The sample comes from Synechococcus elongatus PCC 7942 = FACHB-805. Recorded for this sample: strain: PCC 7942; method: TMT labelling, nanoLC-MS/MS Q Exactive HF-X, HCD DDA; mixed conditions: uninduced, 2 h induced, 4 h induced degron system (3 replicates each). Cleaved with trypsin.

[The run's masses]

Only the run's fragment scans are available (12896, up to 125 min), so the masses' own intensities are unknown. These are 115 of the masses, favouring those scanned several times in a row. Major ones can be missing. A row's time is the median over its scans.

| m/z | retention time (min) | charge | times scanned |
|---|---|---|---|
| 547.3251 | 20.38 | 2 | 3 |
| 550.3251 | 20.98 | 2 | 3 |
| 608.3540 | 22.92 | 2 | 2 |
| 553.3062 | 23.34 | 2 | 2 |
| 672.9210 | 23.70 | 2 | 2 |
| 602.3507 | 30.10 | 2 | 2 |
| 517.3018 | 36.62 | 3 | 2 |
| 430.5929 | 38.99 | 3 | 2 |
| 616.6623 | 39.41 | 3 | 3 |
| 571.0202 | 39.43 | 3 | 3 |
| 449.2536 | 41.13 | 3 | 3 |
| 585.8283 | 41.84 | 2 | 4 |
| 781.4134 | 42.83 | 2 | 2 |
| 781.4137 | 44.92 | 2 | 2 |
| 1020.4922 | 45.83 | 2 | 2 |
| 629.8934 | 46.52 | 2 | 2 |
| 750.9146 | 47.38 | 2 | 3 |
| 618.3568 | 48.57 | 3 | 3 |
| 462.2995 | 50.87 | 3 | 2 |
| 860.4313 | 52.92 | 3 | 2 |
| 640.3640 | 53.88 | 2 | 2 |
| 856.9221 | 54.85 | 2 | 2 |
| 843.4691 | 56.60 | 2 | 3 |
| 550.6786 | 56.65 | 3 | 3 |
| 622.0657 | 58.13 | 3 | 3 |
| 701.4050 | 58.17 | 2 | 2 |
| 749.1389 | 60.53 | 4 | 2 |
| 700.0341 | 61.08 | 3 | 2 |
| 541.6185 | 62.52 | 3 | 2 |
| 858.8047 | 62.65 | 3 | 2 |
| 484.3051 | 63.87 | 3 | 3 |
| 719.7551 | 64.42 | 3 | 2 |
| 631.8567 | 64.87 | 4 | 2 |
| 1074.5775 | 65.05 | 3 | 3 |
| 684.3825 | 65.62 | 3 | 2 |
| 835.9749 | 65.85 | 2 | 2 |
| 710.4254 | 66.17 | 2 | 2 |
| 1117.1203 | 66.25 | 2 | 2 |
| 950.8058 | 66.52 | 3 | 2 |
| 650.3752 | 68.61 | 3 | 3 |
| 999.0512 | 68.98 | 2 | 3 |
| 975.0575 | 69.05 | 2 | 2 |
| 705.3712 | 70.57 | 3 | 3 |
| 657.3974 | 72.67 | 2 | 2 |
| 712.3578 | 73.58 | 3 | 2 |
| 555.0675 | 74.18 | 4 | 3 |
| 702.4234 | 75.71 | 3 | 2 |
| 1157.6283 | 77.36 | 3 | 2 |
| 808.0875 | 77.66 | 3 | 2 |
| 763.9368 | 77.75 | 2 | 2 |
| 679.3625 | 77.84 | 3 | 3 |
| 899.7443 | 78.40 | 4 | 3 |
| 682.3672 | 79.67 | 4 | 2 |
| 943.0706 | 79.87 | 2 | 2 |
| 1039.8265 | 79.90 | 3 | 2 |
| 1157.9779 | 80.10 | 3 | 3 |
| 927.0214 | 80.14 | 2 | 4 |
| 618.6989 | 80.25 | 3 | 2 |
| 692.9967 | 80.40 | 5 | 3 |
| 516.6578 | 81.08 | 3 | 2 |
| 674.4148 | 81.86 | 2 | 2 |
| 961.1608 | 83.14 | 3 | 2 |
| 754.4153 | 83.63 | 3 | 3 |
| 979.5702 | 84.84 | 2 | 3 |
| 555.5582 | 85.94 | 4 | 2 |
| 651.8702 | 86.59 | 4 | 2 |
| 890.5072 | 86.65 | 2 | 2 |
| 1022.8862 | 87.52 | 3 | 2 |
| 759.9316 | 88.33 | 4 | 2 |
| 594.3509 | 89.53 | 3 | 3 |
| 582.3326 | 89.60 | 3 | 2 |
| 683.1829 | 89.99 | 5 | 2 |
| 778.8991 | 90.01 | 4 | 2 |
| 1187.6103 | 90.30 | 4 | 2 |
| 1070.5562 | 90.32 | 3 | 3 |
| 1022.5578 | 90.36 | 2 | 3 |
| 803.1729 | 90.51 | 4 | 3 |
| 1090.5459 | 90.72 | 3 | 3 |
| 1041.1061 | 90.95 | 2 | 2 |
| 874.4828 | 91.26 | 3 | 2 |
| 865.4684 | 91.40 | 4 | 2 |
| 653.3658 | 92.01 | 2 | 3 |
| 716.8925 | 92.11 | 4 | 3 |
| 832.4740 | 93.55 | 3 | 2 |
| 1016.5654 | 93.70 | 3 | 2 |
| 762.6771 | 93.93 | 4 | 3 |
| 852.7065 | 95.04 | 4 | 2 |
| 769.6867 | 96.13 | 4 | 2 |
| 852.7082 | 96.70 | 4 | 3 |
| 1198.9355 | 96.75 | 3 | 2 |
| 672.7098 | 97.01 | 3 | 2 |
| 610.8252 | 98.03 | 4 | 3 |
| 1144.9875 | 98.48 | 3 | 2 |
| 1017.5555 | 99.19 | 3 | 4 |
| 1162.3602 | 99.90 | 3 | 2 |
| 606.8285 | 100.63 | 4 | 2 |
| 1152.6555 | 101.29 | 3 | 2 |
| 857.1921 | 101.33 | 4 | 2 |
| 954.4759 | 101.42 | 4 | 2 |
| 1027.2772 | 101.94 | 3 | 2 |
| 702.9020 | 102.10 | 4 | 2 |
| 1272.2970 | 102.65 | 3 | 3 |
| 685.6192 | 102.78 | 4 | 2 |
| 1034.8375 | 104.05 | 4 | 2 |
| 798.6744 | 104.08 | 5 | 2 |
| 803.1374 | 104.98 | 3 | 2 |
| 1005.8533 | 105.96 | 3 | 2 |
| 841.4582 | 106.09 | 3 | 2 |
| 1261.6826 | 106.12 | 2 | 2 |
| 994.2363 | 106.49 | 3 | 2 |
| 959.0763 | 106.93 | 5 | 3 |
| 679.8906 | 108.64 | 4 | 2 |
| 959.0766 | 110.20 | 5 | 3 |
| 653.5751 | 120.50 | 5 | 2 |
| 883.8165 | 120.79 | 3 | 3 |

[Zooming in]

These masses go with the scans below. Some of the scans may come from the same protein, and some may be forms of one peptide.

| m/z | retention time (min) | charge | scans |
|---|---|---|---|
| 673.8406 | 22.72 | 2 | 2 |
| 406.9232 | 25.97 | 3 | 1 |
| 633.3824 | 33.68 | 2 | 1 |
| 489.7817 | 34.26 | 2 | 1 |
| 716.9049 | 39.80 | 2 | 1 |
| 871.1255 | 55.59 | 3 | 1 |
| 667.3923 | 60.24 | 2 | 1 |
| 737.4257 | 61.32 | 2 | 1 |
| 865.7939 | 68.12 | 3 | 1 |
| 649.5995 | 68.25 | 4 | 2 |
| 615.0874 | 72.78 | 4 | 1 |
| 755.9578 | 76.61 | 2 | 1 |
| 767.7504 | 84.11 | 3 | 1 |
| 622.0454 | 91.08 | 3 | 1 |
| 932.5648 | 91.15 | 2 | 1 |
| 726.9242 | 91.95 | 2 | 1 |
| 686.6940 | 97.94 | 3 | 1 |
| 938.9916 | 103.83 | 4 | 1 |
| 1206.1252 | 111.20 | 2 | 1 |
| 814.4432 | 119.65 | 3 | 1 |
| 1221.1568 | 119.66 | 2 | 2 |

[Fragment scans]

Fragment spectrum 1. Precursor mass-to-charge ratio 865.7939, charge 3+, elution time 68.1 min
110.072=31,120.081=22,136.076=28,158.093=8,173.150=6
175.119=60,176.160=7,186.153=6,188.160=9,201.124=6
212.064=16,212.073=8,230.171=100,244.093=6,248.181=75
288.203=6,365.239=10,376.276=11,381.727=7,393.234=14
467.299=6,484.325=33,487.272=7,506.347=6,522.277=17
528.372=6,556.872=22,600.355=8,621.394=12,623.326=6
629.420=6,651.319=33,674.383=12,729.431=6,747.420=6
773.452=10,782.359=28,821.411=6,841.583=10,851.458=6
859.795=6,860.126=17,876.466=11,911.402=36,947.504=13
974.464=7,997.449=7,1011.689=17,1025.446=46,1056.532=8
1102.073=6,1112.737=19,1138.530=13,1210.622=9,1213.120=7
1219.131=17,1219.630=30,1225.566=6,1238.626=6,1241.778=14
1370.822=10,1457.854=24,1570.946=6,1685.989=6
Matches:
  (tmt)-YEEMENLSEETGIK(tmt)PVLR - 0.99
From: DNA-directed RNA polymerase subunit omega (rpoZ, Q31MH9)
Explained peaks: 175.119 y1, 288.203 y2, 484.325 y4, 841.583 y5, 1011.689 y7, 506.347 y7(2+), 1112.737 y8, 556.872 y8(2+), 1241.778 y9, 621.394 y9(2+), 1370.822 y10, 1457.854 y11, 729.431 y11(2+), 1570.946 y12, 1102.073 y17(2+), 393.234 b1, 522.277 b2, 651.319 b3, 782.359 b4, 911.402 b5, 1025.446 b6, 1138.530 b7, 1225.566 b8, 1056.532 b14(2+), 158.093 y1-NH3, 467.299 y4-NH3, 365.239 a1, 623.326 a3, 997.449 a6, 859.795 prec-H2O(3+), 860.126 prec-NH3(3+), 201.124 internal LS, 244.093 internal EN, 528.372 internal GIK(tmt), 629.420 internal TGIK(tmt), 136.076 immonium Y, 230.171 tag ion

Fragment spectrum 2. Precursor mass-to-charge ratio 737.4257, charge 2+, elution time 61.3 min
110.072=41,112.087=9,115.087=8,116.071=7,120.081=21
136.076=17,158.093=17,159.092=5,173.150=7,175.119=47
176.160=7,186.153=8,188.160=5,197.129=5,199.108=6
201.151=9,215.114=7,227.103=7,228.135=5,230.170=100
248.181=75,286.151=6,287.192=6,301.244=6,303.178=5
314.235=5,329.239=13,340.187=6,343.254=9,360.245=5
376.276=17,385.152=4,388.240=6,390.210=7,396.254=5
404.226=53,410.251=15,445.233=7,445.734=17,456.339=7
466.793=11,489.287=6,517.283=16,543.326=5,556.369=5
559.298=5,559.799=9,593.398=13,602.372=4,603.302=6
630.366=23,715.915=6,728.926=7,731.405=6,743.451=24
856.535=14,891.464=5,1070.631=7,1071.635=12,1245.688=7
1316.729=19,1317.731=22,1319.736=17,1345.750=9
Matches:
  (tmt)-GTELLLVDTAGR - 0.99
From: Signal recognition particle receptor FtsY (ftsY, Q31KB7)
Explained peaks: 175.119 y1, 303.178 y3, 404.226 y4, 731.405 y7, 287.192 b1, 388.240 b2, 517.283 b3, 630.366 b4, 743.451 b5, 856.535 b6, 1070.631 b8, 158.093 y1-NH3, 215.114 y2-NH3, 286.151 y3-NH3, 360.245 a2, 489.287 a3, 602.372 a4, 112.087 immonium R-NH3, 230.170 tag ion

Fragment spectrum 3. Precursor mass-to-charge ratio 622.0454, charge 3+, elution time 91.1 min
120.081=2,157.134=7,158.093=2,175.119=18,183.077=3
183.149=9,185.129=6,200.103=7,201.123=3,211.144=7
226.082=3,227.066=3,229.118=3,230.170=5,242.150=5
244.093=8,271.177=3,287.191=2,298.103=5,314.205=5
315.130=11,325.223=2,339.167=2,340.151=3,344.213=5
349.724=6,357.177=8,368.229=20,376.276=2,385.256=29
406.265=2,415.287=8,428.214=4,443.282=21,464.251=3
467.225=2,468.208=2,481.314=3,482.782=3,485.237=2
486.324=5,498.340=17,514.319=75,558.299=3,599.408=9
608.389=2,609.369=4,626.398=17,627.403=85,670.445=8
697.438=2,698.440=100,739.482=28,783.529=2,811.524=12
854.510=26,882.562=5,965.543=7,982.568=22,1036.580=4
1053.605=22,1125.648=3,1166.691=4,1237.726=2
Matches:
  (tmt)-GGVALAIAQDLQLPIR - 0.99
From: Signal recognition particle receptor FtsY (ftsY, Q31KB7)
Explained peaks: 175.119 y1, 385.256 y3, 498.340 y4, 626.398 y5, 739.482 y6, 854.510 y7, 982.568 y8, 1053.605 y9, 1166.691 y10, 1237.726 y11, 287.191 b1, 344.213 b2, 443.282 b3, 514.319 b4, 627.403 b5, 698.440 b6, 811.524 b7, 882.562 b8, 1125.648 b10, 158.093 y1-NH3, 271.177 y2-NH3, 368.229 y3-NH3, 481.314 y4-NH3, 609.369 y5-NH3, 965.543 y8-NH3, 482.782 y8-H2O(2+), 1036.580 y9-NH3, 415.287 a3, 486.324 a4, 599.408 a5, 670.445 a6, 783.529 a7, 157.134 internal AL-CO, 183.149 internal LP-CO, 185.129 internal AL, 200.103 internal AQ, 201.123 internal DL-CO, 211.144 internal LP, 229.118 internal DL, 242.150 internal LQ, 244.093 internal QD, 315.130 internal AQD, 357.177 internal QDL, 428.214 internal IAQD, 485.237 internal QDLQ, 230.170 tag ion

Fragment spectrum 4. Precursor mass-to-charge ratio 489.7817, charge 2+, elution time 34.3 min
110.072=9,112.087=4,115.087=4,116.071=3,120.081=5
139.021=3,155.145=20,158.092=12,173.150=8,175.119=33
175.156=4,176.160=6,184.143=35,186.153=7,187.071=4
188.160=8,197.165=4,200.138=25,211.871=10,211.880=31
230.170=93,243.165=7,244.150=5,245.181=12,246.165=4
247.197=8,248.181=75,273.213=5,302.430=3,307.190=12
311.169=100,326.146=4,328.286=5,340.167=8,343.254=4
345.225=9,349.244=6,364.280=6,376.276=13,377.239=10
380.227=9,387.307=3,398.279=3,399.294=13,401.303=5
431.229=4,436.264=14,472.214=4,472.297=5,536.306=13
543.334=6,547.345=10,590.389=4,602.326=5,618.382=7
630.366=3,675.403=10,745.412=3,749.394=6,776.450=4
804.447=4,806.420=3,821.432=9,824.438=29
Matches:
  (tmt)-FLGAGER - 0.90
From: Signal recognition particle receptor FtsY (ftsY, Q31KB7)
Explained peaks: 175.119 y1, 602.326 y6, 377.239 b1, 547.345 b3, 618.382 b4, 675.403 b5, 804.447 b6, 158.092 y1-NH3, 472.214 y5-NH3, 349.244 a1, 590.389 a4, 776.450 a6, 112.087 immonium R-NH3, 120.081 immonium F, 230.170 tag ion

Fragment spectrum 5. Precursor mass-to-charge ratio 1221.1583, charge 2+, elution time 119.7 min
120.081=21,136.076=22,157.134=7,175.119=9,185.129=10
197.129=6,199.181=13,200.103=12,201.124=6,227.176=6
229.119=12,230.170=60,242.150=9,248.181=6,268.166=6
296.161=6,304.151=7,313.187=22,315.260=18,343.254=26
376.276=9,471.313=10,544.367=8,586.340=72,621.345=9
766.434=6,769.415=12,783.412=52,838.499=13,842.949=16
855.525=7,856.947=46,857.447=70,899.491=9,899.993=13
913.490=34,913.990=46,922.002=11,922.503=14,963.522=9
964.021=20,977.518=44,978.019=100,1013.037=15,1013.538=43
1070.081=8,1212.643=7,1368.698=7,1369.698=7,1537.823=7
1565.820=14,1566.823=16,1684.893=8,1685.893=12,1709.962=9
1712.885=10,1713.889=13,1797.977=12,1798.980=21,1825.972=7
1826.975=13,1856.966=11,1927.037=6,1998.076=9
Matches:
  (tmt)-IQDLRPFSSYEFIQALLDG - 0.99
From: Signal recognition particle receptor FtsY (ftsY, Q31KB7)
Explained peaks: 304.151 y3, 343.254 b1, 471.313 b2, 586.340 b3, 855.525 b5, 1565.820 b11, 783.412 b11(2+), 1712.885 b12, 856.947 b12(2+), 1825.972 b13, 913.490 b13(2+), 977.518 b14(2+), 1013.037 b15(2+), 838.499 b5-NH3, 315.260 a1, 1537.823 a11, 1684.893 a12, 1797.977 a13, 1212.643 prec-NH3(2+), 313.187 internal IQA, 120.081 immonium F, 136.076 immonium Y, 230.170 tag ion, 857.447 b12(2+) isotope, 913.990 b13(2+) isotope, 978.019 b14(2+) isotope, 1566.823 b11 isotope, 1685.893 a12 isotope, 1713.889 b12 isotope, 1798.980 a13 isotope, 1826.975 b13 isotope

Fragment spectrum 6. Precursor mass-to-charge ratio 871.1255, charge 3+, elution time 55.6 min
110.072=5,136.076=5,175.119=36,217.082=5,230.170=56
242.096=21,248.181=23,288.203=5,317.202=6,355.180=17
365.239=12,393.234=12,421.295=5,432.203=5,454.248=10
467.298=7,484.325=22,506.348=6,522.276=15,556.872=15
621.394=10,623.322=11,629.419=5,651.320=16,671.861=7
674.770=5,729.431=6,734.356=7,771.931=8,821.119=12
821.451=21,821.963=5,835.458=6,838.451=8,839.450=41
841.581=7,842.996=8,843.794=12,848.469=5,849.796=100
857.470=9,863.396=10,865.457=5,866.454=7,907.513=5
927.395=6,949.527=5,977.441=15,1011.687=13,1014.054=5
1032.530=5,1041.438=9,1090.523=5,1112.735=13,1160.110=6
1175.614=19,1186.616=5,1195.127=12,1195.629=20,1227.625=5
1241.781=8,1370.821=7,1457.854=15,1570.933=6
Compared with scan 1, the neutral mass is about 15.99 Da heavier. Shared peaks include scan 1's y8, y8(2+), y9, y9(2+), y10, y11, y11(2+) and y12. Shifted by that mass: that scan's b5 to 927.395, b6 to 1041.438.
Matches:
  (tmt)-YEEM(ox)ENLSEETGIK(tmt)PVLR - 0.99
From: DNA-directed RNA polymerase subunit omega (rpoZ, Q31MH9)
Explained peaks: 175.119 y1, 288.203 y2, 484.325 y4, 841.581 y5, 421.295 y5(2+), 1011.687 y7, 506.348 y7(2+), 1112.735 y8, 556.872 y8(2+), 1241.781 y9, 621.394 y9(2+), 1370.821 y10, 1457.854 y11, 729.431 y11(2+), 1570.933 y12, 842.996 y13(2+), 907.513 y14(2+), 393.234 b1, 522.276 b2, 651.320 b3, 927.395 b5, 1041.438 b6, 467.298 y4-NH3, 734.356 b4-CH4SO, 863.396 b5-CH4SO, 977.441 b6-CH4SO, 1090.523 b7-CH4SO, 365.239 a1, 623.322 a3, 849.796 prec-CH4SO(3+), 865.457 prec-NH3(3+), 629.419 internal TGIK(tmt), 136.076 immonium Y, 230.170 tag ion

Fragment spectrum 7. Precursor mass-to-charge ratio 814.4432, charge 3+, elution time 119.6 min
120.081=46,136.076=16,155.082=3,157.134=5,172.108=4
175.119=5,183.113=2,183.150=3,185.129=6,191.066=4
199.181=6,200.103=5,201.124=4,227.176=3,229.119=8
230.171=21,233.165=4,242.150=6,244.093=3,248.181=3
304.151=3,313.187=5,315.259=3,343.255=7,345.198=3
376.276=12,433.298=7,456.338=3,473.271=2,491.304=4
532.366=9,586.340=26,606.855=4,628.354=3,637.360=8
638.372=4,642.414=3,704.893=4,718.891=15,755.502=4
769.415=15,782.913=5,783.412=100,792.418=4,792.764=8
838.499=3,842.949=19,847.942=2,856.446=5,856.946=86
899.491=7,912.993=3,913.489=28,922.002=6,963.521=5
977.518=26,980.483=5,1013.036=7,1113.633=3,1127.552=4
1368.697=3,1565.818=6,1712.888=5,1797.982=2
Same neutral mass as scan 5, at another charge and at about the same time. Shared peaks include that scan's b11, b11(2+), b12, b12(2+), b13(2+), b14(2+), b15(2+) and y3.
Matches:
  (tmt)-IQDLRPFSSYEFIQALLDG - 0.90
From: Signal recognition particle receptor FtsY (ftsY, Q31KB7)
Explained peaks: 191.066 y2, 304.151 y3, 343.255 b1, 586.340 b3, 637.360 b9(2+), 718.891 b10(2+), 1565.818 b11, 783.412 b11(2+), 1712.888 b12, 856.946 b12(2+), 913.489 b13(2+), 977.518 b14(2+), 1013.036 b15(2+), 838.499 b5-NH3, 628.354 b9-H2O(2+), 847.942 b12-H2O(2+), 315.259 a1, 157.134 internal AL-CO, 172.108 internal QA-CO, 185.129 internal AL, 199.181 internal LL-CO, 200.103 internal QA, 201.124 internal DL-CO, 227.176 internal LL, 229.119 internal DL, 242.150 internal IQ, 244.093 internal QD, 313.187 internal IQA, 120.081 immonium F, 136.076 immonium Y, 230.171 tag ion

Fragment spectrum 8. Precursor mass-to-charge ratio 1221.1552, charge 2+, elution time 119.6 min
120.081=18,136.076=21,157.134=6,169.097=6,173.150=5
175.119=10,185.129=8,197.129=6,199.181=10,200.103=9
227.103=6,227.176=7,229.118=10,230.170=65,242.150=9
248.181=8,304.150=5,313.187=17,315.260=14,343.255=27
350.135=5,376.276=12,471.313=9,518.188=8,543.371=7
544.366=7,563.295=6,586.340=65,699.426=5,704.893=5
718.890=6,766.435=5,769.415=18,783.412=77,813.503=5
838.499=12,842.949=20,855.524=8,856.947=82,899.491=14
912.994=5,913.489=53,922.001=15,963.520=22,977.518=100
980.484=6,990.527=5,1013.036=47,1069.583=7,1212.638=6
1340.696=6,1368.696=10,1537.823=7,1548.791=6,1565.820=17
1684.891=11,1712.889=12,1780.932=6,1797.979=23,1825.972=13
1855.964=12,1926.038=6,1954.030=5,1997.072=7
Same precursor as scan 5 and at about the same time. The peaks in common include that scan's b11(2+), b12, b12(2+), b13, b13(2+), b14(2+), b15(2+) and y3.
Matches:
  (tmt)-IQDLRPFSSYEFIQALLDG - 0.99
From: Signal recognition particle receptor FtsY (ftsY, Q31KB7)
Explained peaks: 304.150 y3, 1855.964 y16, 343.255 b1, 471.313 b2, 586.340 b3, 699.426 b4, 855.524 b5, 718.890 b10(2+), 1565.820 b11, 783.412 b11(2+), 1712.889 b12, 856.947 b12(2+), 1825.972 b13, 913.489 b13(2+), 1954.030 b14, 977.518 b14(2+), 1013.036 b15(2+), 1069.583 b16(2+), 838.499 b5-NH3, 1548.791 b11-NH3, 315.260 a1, 1537.823 a11, 1684.891 a12, 1797.979 a13, 1926.038 a14, 1212.638 prec-NH3(2+), 157.134 internal AL-CO, 185.129 internal AL, 199.181 internal LL-CO, 200.103 internal QA, 227.176 internal LL, 229.118 internal DL, 242.150 internal IQ, 313.187 internal IQA, 120.081 immonium F, 136.076 immonium Y, 230.170 tag ion

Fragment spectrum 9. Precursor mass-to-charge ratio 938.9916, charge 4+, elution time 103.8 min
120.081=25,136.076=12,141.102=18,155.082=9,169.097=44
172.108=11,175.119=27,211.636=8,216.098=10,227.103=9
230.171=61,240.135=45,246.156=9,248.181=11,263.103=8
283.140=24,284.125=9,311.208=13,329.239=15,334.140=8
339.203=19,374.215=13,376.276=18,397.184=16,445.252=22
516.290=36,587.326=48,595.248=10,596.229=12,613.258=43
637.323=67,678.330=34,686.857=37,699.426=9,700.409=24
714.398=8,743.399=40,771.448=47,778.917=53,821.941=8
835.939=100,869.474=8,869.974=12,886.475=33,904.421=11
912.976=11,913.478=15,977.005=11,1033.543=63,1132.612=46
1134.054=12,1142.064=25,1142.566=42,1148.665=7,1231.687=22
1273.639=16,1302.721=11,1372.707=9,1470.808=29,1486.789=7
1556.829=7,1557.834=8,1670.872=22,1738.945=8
Matches:
  (tmt)-VWGDRSEVDVIANPGQNTDPAAVVFDAIAAAQAR - 0.99
From: Signal recognition particle receptor FtsY (ftsY, Q31KB7)
Explained peaks: 175.119 y1, 246.156 y2, 374.215 y3, 445.252 y4, 516.290 y5, 587.326 y6, 700.409 y7, 771.448 y8, 886.475 y9, 1033.543 y10, 1132.612 y11, 1231.687 y12, 1302.721 y13, 1470.808 y15, 329.239 b1, 1273.639 b9, 637.323 b9(2+), 1372.707 b10, 686.857 b10(2+), 743.399 b11(2+), 1556.829 b12, 778.917 b12(2+), 1670.872 b13, 835.939 b13(2+), 912.976 b15(2+), 977.005 b16(2+), 1142.064 b19(2+), 913.478 b6-NH3, 141.102 internal PA-CO, 155.082 internal PG, 169.097 internal PA, 216.098 internal NT, 240.135 internal PAA, 263.103 internal FD, 283.140 internal ANP, 284.125 internal DPA, 334.140 internal FDA, 339.203 internal PAAV, 397.184 internal NPGQ, 613.258 internal PGQNTD, 120.081 immonium F, 230.171 tag ion, 1142.566 b19(2+) isotope, 1557.834 b12 isotope

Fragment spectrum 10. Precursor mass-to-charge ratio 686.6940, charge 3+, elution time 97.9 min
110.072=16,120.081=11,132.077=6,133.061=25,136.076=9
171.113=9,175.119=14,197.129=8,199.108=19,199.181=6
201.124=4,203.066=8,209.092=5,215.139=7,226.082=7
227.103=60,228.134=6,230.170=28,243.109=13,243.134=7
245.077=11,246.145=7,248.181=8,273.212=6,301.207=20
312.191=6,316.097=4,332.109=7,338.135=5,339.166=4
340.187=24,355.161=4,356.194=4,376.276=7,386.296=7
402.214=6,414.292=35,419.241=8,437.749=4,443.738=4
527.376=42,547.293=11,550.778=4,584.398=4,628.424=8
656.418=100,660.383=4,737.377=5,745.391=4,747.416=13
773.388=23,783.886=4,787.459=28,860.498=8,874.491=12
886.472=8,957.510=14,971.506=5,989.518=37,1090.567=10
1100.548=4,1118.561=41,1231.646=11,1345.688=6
Matches:
  (tmt)-AILEMSDELNQPEIIGG - 0.99
From: DNA-directed RNA polymerase subunit omega (rpoZ, Q31MH9)
Explained peaks: 133.061 y2, 246.145 y3, 301.207 b1, 414.292 b2, 527.376 b3, 656.418 b4, 787.459 b5, 874.491 b6, 989.518 b7, 1118.561 b8, 1231.646 b9, 1345.688 b10, 228.134 y3-H2O, 971.506 b7-H2O, 1100.548 b8-H2O, 273.212 a1, 386.296 a2, 628.424 a4, 1090.567 a8, 171.113 internal IG, 199.108 internal PE-CO, 203.066 internal SD, 209.092 internal PE-H2O, 215.139 internal LE-CO, 227.103 internal PE, 243.109 internal NQ, 243.134 internal LE, 245.077 internal DE, 332.109 internal SDE, 340.187 internal PEI, 355.161 internal QPE, 356.194 internal LNQ, 230.170 tag ion

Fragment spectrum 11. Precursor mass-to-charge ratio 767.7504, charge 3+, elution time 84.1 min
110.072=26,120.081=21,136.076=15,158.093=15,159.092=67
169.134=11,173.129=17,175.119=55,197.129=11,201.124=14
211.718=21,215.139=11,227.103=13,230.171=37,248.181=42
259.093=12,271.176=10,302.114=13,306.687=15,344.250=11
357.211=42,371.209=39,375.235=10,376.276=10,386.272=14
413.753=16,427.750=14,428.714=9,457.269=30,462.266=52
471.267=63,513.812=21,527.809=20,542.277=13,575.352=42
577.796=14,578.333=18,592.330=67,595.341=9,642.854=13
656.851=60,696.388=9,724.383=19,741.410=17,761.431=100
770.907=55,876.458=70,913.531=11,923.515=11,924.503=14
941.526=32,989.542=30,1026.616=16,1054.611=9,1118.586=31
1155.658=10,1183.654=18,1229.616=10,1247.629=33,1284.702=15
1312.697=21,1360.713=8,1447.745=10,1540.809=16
Matches:
  (tmt)-RPEEISIEEIDWLSSLR - 0.99
From: Signal recognition particle receptor FtsY (ftsY, Q31KB7)
Explained peaks: 175.119 y1, 375.235 y3, 462.266 y4, 575.352 y5, 761.431 y6, 876.458 y7, 989.542 y8, 1118.586 y9, 1247.629 y10, 1360.713 y11, 1447.745 y12, 724.383 y12(2+), 386.272 b1, 306.687 b3(2+), 741.410 b4, 371.209 b4(2+), 427.750 b5(2+), 941.526 b6, 471.267 b6(2+), 1054.611 b7, 527.809 b7(2+), 1183.654 b8, 592.330 b8(2+), 1312.697 b9, 656.851 b9(2+), 1540.809 b11, 770.907 b11(2+), 158.093 y1-NH3, 271.176 y2-NH3, 1229.616 y10-H2O, 595.341 b3-NH3, 923.515 b6-H2O, 924.503 b6-NH3, 913.531 a6, 1026.616 a7, 1155.658 a8, 1284.702 a9, 173.129 internal IS-CO, 201.124 internal IS, 227.103 internal PE, 259.093 internal EE, 302.114 internal DW, 159.092 immonium W, 230.171 tag ion

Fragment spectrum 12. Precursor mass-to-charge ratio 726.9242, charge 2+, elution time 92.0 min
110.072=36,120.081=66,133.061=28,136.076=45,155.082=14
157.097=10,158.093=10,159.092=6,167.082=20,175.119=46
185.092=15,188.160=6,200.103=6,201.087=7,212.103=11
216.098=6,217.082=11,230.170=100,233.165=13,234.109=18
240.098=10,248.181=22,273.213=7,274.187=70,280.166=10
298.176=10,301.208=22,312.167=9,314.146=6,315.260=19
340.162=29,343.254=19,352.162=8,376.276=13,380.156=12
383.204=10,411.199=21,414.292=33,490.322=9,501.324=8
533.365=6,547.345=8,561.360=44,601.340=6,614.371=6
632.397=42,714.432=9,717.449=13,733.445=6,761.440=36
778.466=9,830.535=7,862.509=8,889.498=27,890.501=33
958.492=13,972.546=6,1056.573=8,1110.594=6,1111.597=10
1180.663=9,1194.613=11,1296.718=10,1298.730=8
Matches:
  (tmt)-IFGLGLFSDVR - 0.99
From: Outer envelope membrane protein (Synpcc7942_0928, Q31PR1)
Explained peaks: 175.119 y1, 274.187 y2, 1110.594 y10, 343.254 b1, 490.322 b2, 547.345 b3, 717.449 b5, 830.535 b6, 158.093 y1-NH3, 315.260 a1, 120.081 immonium F, 230.170 tag ion

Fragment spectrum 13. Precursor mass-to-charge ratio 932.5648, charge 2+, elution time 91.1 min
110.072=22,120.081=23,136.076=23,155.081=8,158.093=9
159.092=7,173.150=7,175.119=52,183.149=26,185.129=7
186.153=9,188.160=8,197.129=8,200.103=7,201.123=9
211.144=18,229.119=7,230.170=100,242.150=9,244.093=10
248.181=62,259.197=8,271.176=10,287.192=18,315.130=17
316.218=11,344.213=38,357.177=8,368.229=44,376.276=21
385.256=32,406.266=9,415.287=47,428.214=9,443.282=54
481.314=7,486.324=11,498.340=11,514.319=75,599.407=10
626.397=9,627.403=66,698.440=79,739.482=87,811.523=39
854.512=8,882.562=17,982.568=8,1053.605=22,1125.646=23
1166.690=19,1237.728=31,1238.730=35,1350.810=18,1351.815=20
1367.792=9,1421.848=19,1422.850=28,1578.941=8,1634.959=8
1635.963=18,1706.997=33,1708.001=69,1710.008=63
The same neutral mass as scan 3, in a different charge state and at about the same time. The peaks in common include that scan's y4, y5, y6, y7, y8, y9, y10 and y11.
Matches:
  (tmt)-GGVALAIAQDLQLPIR - 0.99
From: Signal recognition particle receptor FtsY (ftsY, Q31KB7)
Explained peaks: 175.119 y1, 385.256 y3, 498.340 y4, 626.397 y5, 739.482 y6, 854.512 y7, 982.568 y8, 1053.605 y9, 1166.690 y10, 1237.728 y11, 1350.810 y12, 1421.848 y13, 287.192 b1, 344.213 b2, 443.282 b3, 514.319 b4, 627.403 b5, 698.440 b6, 811.523 b7, 882.562 b8, 1125.646 b10, 1238.730 b11, 158.093 y1-NH3, 271.176 y2-NH3, 368.229 y3-NH3, 481.314 y4-NH3, 259.197 a1, 316.218 a2, 415.287 a3, 486.324 a4, 599.407 a5, 183.149 internal LP-CO, 185.129 internal AL, 200.103 internal AQ, 201.123 internal DL-CO, 211.144 internal LP, 229.119 internal DL, 242.150 internal LQ, 244.093 internal QD, 315.130 internal AQD, 357.177 internal QDL, 428.214 internal IAQD, 230.170 tag ion, 1351.815 y12 isotope, 1422.850 y13 isotope

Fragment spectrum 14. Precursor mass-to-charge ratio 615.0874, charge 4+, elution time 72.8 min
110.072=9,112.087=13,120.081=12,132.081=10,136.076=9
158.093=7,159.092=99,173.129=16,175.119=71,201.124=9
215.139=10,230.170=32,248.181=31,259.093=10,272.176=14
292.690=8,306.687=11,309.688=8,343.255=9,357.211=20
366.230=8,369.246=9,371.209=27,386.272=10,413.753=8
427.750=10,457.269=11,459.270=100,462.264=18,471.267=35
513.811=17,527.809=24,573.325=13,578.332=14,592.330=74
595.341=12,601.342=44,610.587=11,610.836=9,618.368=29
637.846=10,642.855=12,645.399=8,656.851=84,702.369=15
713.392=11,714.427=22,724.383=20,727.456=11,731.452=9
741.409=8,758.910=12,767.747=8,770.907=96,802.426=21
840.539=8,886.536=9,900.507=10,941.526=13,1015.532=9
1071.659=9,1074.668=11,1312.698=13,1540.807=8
Against scan 11, this peptide measures about 156.09 Da heavier. Shared peaks include scan 11's b6(2+), b7(2+), b8(2+), b9, b9(2+), b11, b11(2+) and y1. Moved by the same mass, divided by the ion's charge: that scan's y4 to 618.368 (y5 here), y5 to 731.452 (y6 here), y12(2+) to 802.426 (y13(2+) here).
Matches:
  (tmt)-RPEEISIEEIDWLSSLRR - 0.99
From: Signal recognition particle receptor FtsY (ftsY, Q31KB7)
Explained peaks: 175.119 y1, 618.368 y5, 309.688 y5(2+), 731.452 y6, 366.230 y6(2+), 459.270 y7(2+), 573.325 y9(2+), 637.846 y10(2+), 702.369 y11(2+), 758.910 y12(2+), 802.426 y13(2+), 386.272 b1, 306.687 b3(2+), 741.409 b4, 371.209 b4(2+), 427.750 b5(2+), 941.526 b6, 471.267 b6(2+), 527.809 b7(2+), 592.330 b8(2+), 1312.698 b9, 656.851 b9(2+), 713.392 b10(2+), 1540.807 b11, 770.907 b11(2+), 158.093 y1-NH3, 601.342 y5-NH3, 714.427 y6-NH3, 900.507 y7-NH3, 1015.532 y8-NH3, 595.341 b3-NH3, 724.383 b4-NH3, 462.264 b6-H2O(2+), 610.587 prec-H2O(4+), 610.836 prec-NH3(4+), 173.129 internal IS-CO, 201.124 internal IS, 259.093 internal EE, 112.087 immonium R-NH3, 159.092 immonium W, 230.170 tag ion

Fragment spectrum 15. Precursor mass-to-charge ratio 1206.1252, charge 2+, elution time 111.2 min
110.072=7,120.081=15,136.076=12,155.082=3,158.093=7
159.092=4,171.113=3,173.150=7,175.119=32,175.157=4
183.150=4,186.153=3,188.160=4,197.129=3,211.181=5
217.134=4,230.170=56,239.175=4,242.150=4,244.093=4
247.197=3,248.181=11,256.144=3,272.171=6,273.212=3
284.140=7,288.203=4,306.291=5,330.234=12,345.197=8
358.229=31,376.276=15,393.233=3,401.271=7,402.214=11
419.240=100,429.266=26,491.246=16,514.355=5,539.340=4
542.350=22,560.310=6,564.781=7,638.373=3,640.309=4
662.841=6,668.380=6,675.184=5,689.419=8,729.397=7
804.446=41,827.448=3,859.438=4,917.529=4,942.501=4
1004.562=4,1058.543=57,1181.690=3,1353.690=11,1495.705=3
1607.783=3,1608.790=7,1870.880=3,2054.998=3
Matches:
  (tmt)-QALFDISFSDPWIAGDPFR - 0.99
From: Outer envelope membrane protein (Synpcc7942_0928, Q31PR1)
Explained peaks: 175.119 y1, 419.240 y3, 1058.543 y9, 1607.783 y14, 358.229 b1, 429.266 b2, 542.350 b3, 689.419 b4, 804.446 b5, 917.529 b6, 1004.562 b7, 1353.690 b10, 158.093 y1-NH3, 402.214 y3-NH3, 330.234 a1, 401.271 a2, 514.355 a3, 242.150 internal IAG, 244.093 internal AGD, 256.144 internal PW-CO, 284.140 internal PW, 640.309 internal PWIAGD, 120.081 immonium F, 159.092 immonium W, 230.170 tag ion

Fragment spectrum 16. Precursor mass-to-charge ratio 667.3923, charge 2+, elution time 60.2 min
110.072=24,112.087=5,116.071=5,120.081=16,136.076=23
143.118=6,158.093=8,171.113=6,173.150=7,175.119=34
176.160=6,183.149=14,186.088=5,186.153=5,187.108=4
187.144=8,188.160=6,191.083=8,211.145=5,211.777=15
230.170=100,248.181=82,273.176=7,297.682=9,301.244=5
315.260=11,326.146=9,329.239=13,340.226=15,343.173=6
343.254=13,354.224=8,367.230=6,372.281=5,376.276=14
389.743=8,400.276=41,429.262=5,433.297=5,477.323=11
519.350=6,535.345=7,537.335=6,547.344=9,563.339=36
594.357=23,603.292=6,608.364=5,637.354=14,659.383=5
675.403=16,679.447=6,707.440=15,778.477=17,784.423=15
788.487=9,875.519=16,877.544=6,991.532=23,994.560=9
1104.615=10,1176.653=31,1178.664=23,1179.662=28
Matches:
  (tmt)-LGFQLSVGQR - 0.99
From: Outer envelope membrane protein (Synpcc7942_0928, Q31PR1)
Explained peaks: 175.119 y1, 659.383 y6, 991.532 y9, 343.254 b1, 400.276 b2, 547.344 b3, 675.403 b4, 788.487 b5, 875.519 b6, 158.093 y1-NH3, 343.173 y3-NH3, 315.260 a1, 372.281 a2, 519.350 a3, 112.087 immonium R-NH3, 120.081 immonium F, 230.170 tag ion

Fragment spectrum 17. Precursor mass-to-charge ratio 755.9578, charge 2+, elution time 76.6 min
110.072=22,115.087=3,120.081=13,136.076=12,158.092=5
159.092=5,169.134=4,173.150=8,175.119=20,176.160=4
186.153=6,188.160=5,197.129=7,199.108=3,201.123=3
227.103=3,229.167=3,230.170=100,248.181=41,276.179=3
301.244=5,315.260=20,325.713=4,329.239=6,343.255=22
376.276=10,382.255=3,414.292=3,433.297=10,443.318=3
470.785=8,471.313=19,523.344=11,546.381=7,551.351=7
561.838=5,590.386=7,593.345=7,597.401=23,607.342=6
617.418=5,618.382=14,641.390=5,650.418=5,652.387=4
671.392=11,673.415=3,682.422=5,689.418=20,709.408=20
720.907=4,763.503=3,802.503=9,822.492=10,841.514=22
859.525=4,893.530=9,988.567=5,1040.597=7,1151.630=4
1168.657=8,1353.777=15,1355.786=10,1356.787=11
Matches:
  (tmt)-IQFAIGEK(tmt)F - 0.99
From: Outer envelope membrane protein (Synpcc7942_0928, Q31PR1)
Explained peaks: 523.344 y2, 652.387 y3, 709.408 y4, 822.492 y5, 893.530 y6, 1040.597 y7, 1168.657 y8, 343.255 b1, 471.313 b2, 618.382 b3, 689.418 b4, 802.503 b5, 859.525 b6, 988.567 b7, 673.415 b8(2+), 1151.630 y8-NH3, 841.514 b6-H2O, 315.260 a1, 443.318 a2, 590.386 a3, 120.081 immonium F, 230.170 tag ion

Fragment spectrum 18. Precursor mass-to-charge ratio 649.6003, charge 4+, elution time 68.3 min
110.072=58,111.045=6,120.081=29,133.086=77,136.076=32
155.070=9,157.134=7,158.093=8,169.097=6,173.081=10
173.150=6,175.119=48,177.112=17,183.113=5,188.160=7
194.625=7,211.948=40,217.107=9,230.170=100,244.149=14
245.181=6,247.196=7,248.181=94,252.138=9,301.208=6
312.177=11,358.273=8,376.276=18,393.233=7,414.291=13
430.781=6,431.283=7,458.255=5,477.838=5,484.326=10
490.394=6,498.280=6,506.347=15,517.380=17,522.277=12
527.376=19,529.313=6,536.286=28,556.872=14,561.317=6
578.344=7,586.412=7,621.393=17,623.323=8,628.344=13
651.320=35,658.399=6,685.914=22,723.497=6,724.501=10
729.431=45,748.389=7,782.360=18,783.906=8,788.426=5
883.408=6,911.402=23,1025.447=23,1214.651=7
Same neutral mass as scan 1, at another charge and at about the same time. Shared peaks include that scan's b5, b6, y1, y4, y7(2+), y8(2+), y9(2+) and y11(2+).
Matches:
  (tmt)-YEEMENLSEETGIK(tmt)PVLR - 0.99
From: DNA-directed RNA polymerase subunit omega (rpoZ, Q31MH9)
Explained peaks: 175.119 y1, 484.326 y4, 477.838 y6(2+), 506.347 y7(2+), 556.872 y8(2+), 621.393 y9(2+), 685.914 y10(2+), 729.431 y11(2+), 393.233 b1, 522.277 b2, 651.320 b3, 782.360 b4, 911.402 b5, 1025.447 b6, 158.093 y1-NH3, 623.323 a3, 883.408 a5, 136.076 immonium Y, 230.170 tag ion

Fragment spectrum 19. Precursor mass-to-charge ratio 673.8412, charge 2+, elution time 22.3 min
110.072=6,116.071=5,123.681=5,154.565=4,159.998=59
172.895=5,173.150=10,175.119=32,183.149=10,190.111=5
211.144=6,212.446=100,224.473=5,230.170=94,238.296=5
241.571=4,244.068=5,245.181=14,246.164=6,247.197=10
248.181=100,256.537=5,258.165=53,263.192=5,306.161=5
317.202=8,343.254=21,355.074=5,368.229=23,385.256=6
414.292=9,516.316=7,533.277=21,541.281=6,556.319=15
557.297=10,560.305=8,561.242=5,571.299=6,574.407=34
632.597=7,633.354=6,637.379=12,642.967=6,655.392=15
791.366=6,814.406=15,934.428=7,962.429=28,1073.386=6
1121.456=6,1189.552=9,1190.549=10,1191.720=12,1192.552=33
Matches:
  (tmt)-STDEEGNPIR - 0.99
From: Outer envelope membrane protein (Synpcc7942_0928, Q31PR1)
Explained peaks: 175.119 y1, 385.256 y3, 556.319 y5, 814.406 y7, 317.202 b1, 533.277 b3, 791.366 b5, 962.429 b7, 368.229 y3-NH3, 934.428 a7, 230.170 tag ion

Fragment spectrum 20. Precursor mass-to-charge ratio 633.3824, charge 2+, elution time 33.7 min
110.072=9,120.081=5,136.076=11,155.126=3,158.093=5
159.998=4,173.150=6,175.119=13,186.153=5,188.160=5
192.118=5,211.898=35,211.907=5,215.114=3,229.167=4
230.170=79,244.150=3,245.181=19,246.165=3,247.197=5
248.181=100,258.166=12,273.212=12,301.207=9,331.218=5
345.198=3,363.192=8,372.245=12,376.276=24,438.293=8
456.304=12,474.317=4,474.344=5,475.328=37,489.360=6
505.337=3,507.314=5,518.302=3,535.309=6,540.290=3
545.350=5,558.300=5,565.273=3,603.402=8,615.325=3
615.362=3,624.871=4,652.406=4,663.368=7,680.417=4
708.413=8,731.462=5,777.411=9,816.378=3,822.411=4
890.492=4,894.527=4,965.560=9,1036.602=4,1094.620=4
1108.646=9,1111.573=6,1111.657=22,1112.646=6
Matches:
  (tmt)-AAYQNLK(tmt) - 0.99
From: Signal recognition particle receptor FtsY (ftsY, Q31KB7)
Explained peaks: 376.276 y1, 489.360 y2, 603.402 y3, 731.462 y4, 894.527 y5, 965.560 y6, 301.207 b1, 372.245 b2, 535.309 b3, 663.368 b4, 777.411 b5, 890.492 b6, 273.212 a1, 507.314 a3, 624.871 prec-NH3(2+), 136.076 immonium Y, 230.170 tag ion

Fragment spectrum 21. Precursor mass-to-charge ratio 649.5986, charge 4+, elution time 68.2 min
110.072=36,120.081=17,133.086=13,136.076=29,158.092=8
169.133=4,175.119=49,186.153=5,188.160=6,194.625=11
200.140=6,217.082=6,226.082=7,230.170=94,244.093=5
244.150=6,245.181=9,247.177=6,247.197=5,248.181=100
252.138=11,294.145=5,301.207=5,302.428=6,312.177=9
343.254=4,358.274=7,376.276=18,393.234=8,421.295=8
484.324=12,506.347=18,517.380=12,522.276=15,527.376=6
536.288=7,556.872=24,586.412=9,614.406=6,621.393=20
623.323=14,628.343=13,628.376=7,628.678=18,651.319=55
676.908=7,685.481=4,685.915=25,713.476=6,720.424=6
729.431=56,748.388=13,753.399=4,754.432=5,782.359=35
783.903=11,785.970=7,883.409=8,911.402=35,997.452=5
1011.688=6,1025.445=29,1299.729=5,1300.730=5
The same neutral mass as scan 1, in a different charge state and at about the same time. Recurring here: that scan's b6, y1, y4, y7, y7(2+), y8(2+), y9(2+) and y11(2+).
Matches:
  (tmt)-YEEMENLSEETGIK(tmt)PVLR - 0.99
From: DNA-directed RNA polymerase subunit omega (rpoZ, Q31MH9)
Explained peaks: 175.119 y1, 484.324 y4, 421.295 y5(2+), 1011.688 y7, 506.347 y7(2+), 556.872 y8(2+), 621.393 y9(2+), 685.915 y10(2+), 729.431 y11(2+), 785.970 y12(2+), 393.234 b1, 522.276 b2, 651.319 b3, 782.359 b4, 911.402 b5, 1025.445 b6, 158.092 y1-NH3, 676.908 y10-H2O(2+), 720.424 y11-H2O(2+), 623.323 a3, 883.409 a5, 997.452 a6, 217.082 internal SE, 226.082 internal EN-H2O, 244.093 internal EN, 136.076 immonium Y, 230.170 tag ion

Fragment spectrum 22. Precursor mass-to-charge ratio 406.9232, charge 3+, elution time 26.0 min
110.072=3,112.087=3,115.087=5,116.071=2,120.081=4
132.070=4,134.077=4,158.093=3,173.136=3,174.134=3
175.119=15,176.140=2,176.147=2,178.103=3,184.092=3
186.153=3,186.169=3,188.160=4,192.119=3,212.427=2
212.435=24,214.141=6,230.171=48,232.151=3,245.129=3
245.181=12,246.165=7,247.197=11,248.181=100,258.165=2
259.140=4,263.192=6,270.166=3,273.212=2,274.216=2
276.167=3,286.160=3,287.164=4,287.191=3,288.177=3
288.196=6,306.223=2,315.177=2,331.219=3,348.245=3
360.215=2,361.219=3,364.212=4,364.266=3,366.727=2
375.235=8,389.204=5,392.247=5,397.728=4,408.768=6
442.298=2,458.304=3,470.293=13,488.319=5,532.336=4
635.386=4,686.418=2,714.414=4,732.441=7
Matches:
  (tmt)-TRPFIVTR - 0.99
From: Outer envelope membrane protein (Synpcc7942_0928, Q31PR1)
Explained peaks: 175.119 y1, 276.167 y2, 375.235 y3, 488.319 y4, 635.386 y5, 732.441 y6, 366.727 y6(2+), 331.219 b1, 158.093 y1-NH3, 259.140 y2-NH3, 470.293 b2-NH3, 714.414 b4-NH3, 112.087 immonium R-NH3, 120.081 immonium F, 230.171 tag ion

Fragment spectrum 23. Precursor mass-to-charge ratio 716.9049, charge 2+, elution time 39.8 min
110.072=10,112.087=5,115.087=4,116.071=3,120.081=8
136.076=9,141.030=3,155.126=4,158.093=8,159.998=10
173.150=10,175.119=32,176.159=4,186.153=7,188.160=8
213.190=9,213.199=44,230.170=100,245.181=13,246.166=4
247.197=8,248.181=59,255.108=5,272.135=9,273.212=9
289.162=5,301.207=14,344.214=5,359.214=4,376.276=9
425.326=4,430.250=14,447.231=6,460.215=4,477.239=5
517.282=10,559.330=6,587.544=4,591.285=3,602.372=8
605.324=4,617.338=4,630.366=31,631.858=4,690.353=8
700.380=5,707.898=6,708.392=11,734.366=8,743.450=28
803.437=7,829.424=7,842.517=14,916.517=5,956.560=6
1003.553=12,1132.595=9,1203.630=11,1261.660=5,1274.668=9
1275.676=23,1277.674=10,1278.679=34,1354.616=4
Matches:
  (tmt)-AESLIVNSTNR - 0.99
From: DNA-directed RNA polymerase subunit omega (rpoZ, Q31MH9)
Explained peaks: 175.119 y1, 289.162 y2, 477.239 y4, 591.285 y5, 690.353 y6, 803.437 y7, 916.517 y8, 1003.553 y9, 1132.595 y10, 301.207 b1, 430.250 b2, 517.282 b3, 630.366 b4, 743.450 b5, 842.517 b6, 956.560 b7, 158.093 y1-NH3, 272.135 y2-NH3, 460.215 y4-NH3, 273.212 a1, 602.372 a4, 707.898 prec-H2O(2+), 708.392 prec-NH3(2+), 112.087 immonium R-NH3, 230.170 tag ion
Probable second peptide in the scan: (tmt)-NQLDELESTR (2+, m/z 717.37): 605.324 y5, 700.380 b4, 734.366 y6, 829.424 b5

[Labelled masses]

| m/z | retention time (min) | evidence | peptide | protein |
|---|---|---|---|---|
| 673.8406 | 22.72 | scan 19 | (tmt)-STDEEGNPIR | Outer envelope membrane protein (Q31PR1) |
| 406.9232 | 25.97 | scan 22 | (tmt)-TRPFIVTR | Outer envelope membrane protein (Q31PR1) |
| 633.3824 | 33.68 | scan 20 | (tmt)-AAYQNLK(tmt) | ftsY |
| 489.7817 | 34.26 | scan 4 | (tmt)-FLGAGER | ftsY |
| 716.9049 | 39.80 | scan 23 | (tmt)-AESLIVNSTNR | rpoZ |
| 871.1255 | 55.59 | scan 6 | (tmt)-YEEM(ox)ENLSEETGIK(tmt)PVLR | rpoZ |
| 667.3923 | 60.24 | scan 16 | (tmt)-LGFQLSVGQR | Outer envelope membrane protein (Q31PR1) |
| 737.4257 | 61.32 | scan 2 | (tmt)-GTELLLVDTAGR | ftsY |
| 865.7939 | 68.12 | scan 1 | (tmt)-YEEMENLSEETGIK(tmt)PVLR | rpoZ |
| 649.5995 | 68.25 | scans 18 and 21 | (tmt)-YEEMENLSEETGIK(tmt)PVLR | rpoZ |
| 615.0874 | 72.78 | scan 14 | (tmt)-RPEEISIEEIDWLSSLRR | ftsY |
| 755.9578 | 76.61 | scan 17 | (tmt)-IQFAIGEK(tmt)F | Outer envelope membrane protein (Q31PR1) |
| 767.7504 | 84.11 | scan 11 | (tmt)-RPEEISIEEIDWLSSLR | ftsY |
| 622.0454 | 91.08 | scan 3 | (tmt)-GGVALAIAQDLQLPIR | ftsY |
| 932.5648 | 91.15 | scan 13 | (tmt)-GGVALAIAQDLQLPIR | ftsY |
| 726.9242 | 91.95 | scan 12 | (tmt)-IFGLGLFSDVR | Outer envelope membrane protein (Q31PR1) |
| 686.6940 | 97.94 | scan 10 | (tmt)-AILEMSDELNQPEIIGG | rpoZ |
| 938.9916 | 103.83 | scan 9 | (tmt)-VWGDRSEVDVIANPGQNTDPAAVVFDAIAAAQAR | ftsY |
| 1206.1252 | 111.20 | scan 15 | (tmt)-QALFDISFSDPWIAGDPFR | Outer envelope membrane protein (Q31PR1) |
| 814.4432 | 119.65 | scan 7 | (tmt)-IQDLRPFSSYEFIQALLDG | ftsY |
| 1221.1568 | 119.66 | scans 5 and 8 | (tmt)-IQDLRPFSSYEFIQALLDG | ftsY |

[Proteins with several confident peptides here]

- Scans 1, 6, 10, 18, 21 and 23: 3 peptides of DNA-directed RNA polymerase subunit omega (rpoZ, Q31MH9). These scans cover residues 16-26 and 42-76 of its 76 residues.
- Scans 2, 3, 4, 5, 7, 8, 9, 11, 13, 14 and 20: 8 peptides of Signal recognition particle receptor FtsY (ftsY, Q31KB7). These scans cover residues 74-80, 202-219, 364-409 and 477-518 of its 518 residues.
- Scans 12, 15, 16, 17, 19 and 22: 6 peptides of Outer envelope membrane protein (Synpcc7942_0928, Q31PR1). These scans cover residues 285-294, 297-304, 326-336, 393-421 and 713-721 of its 721 residues.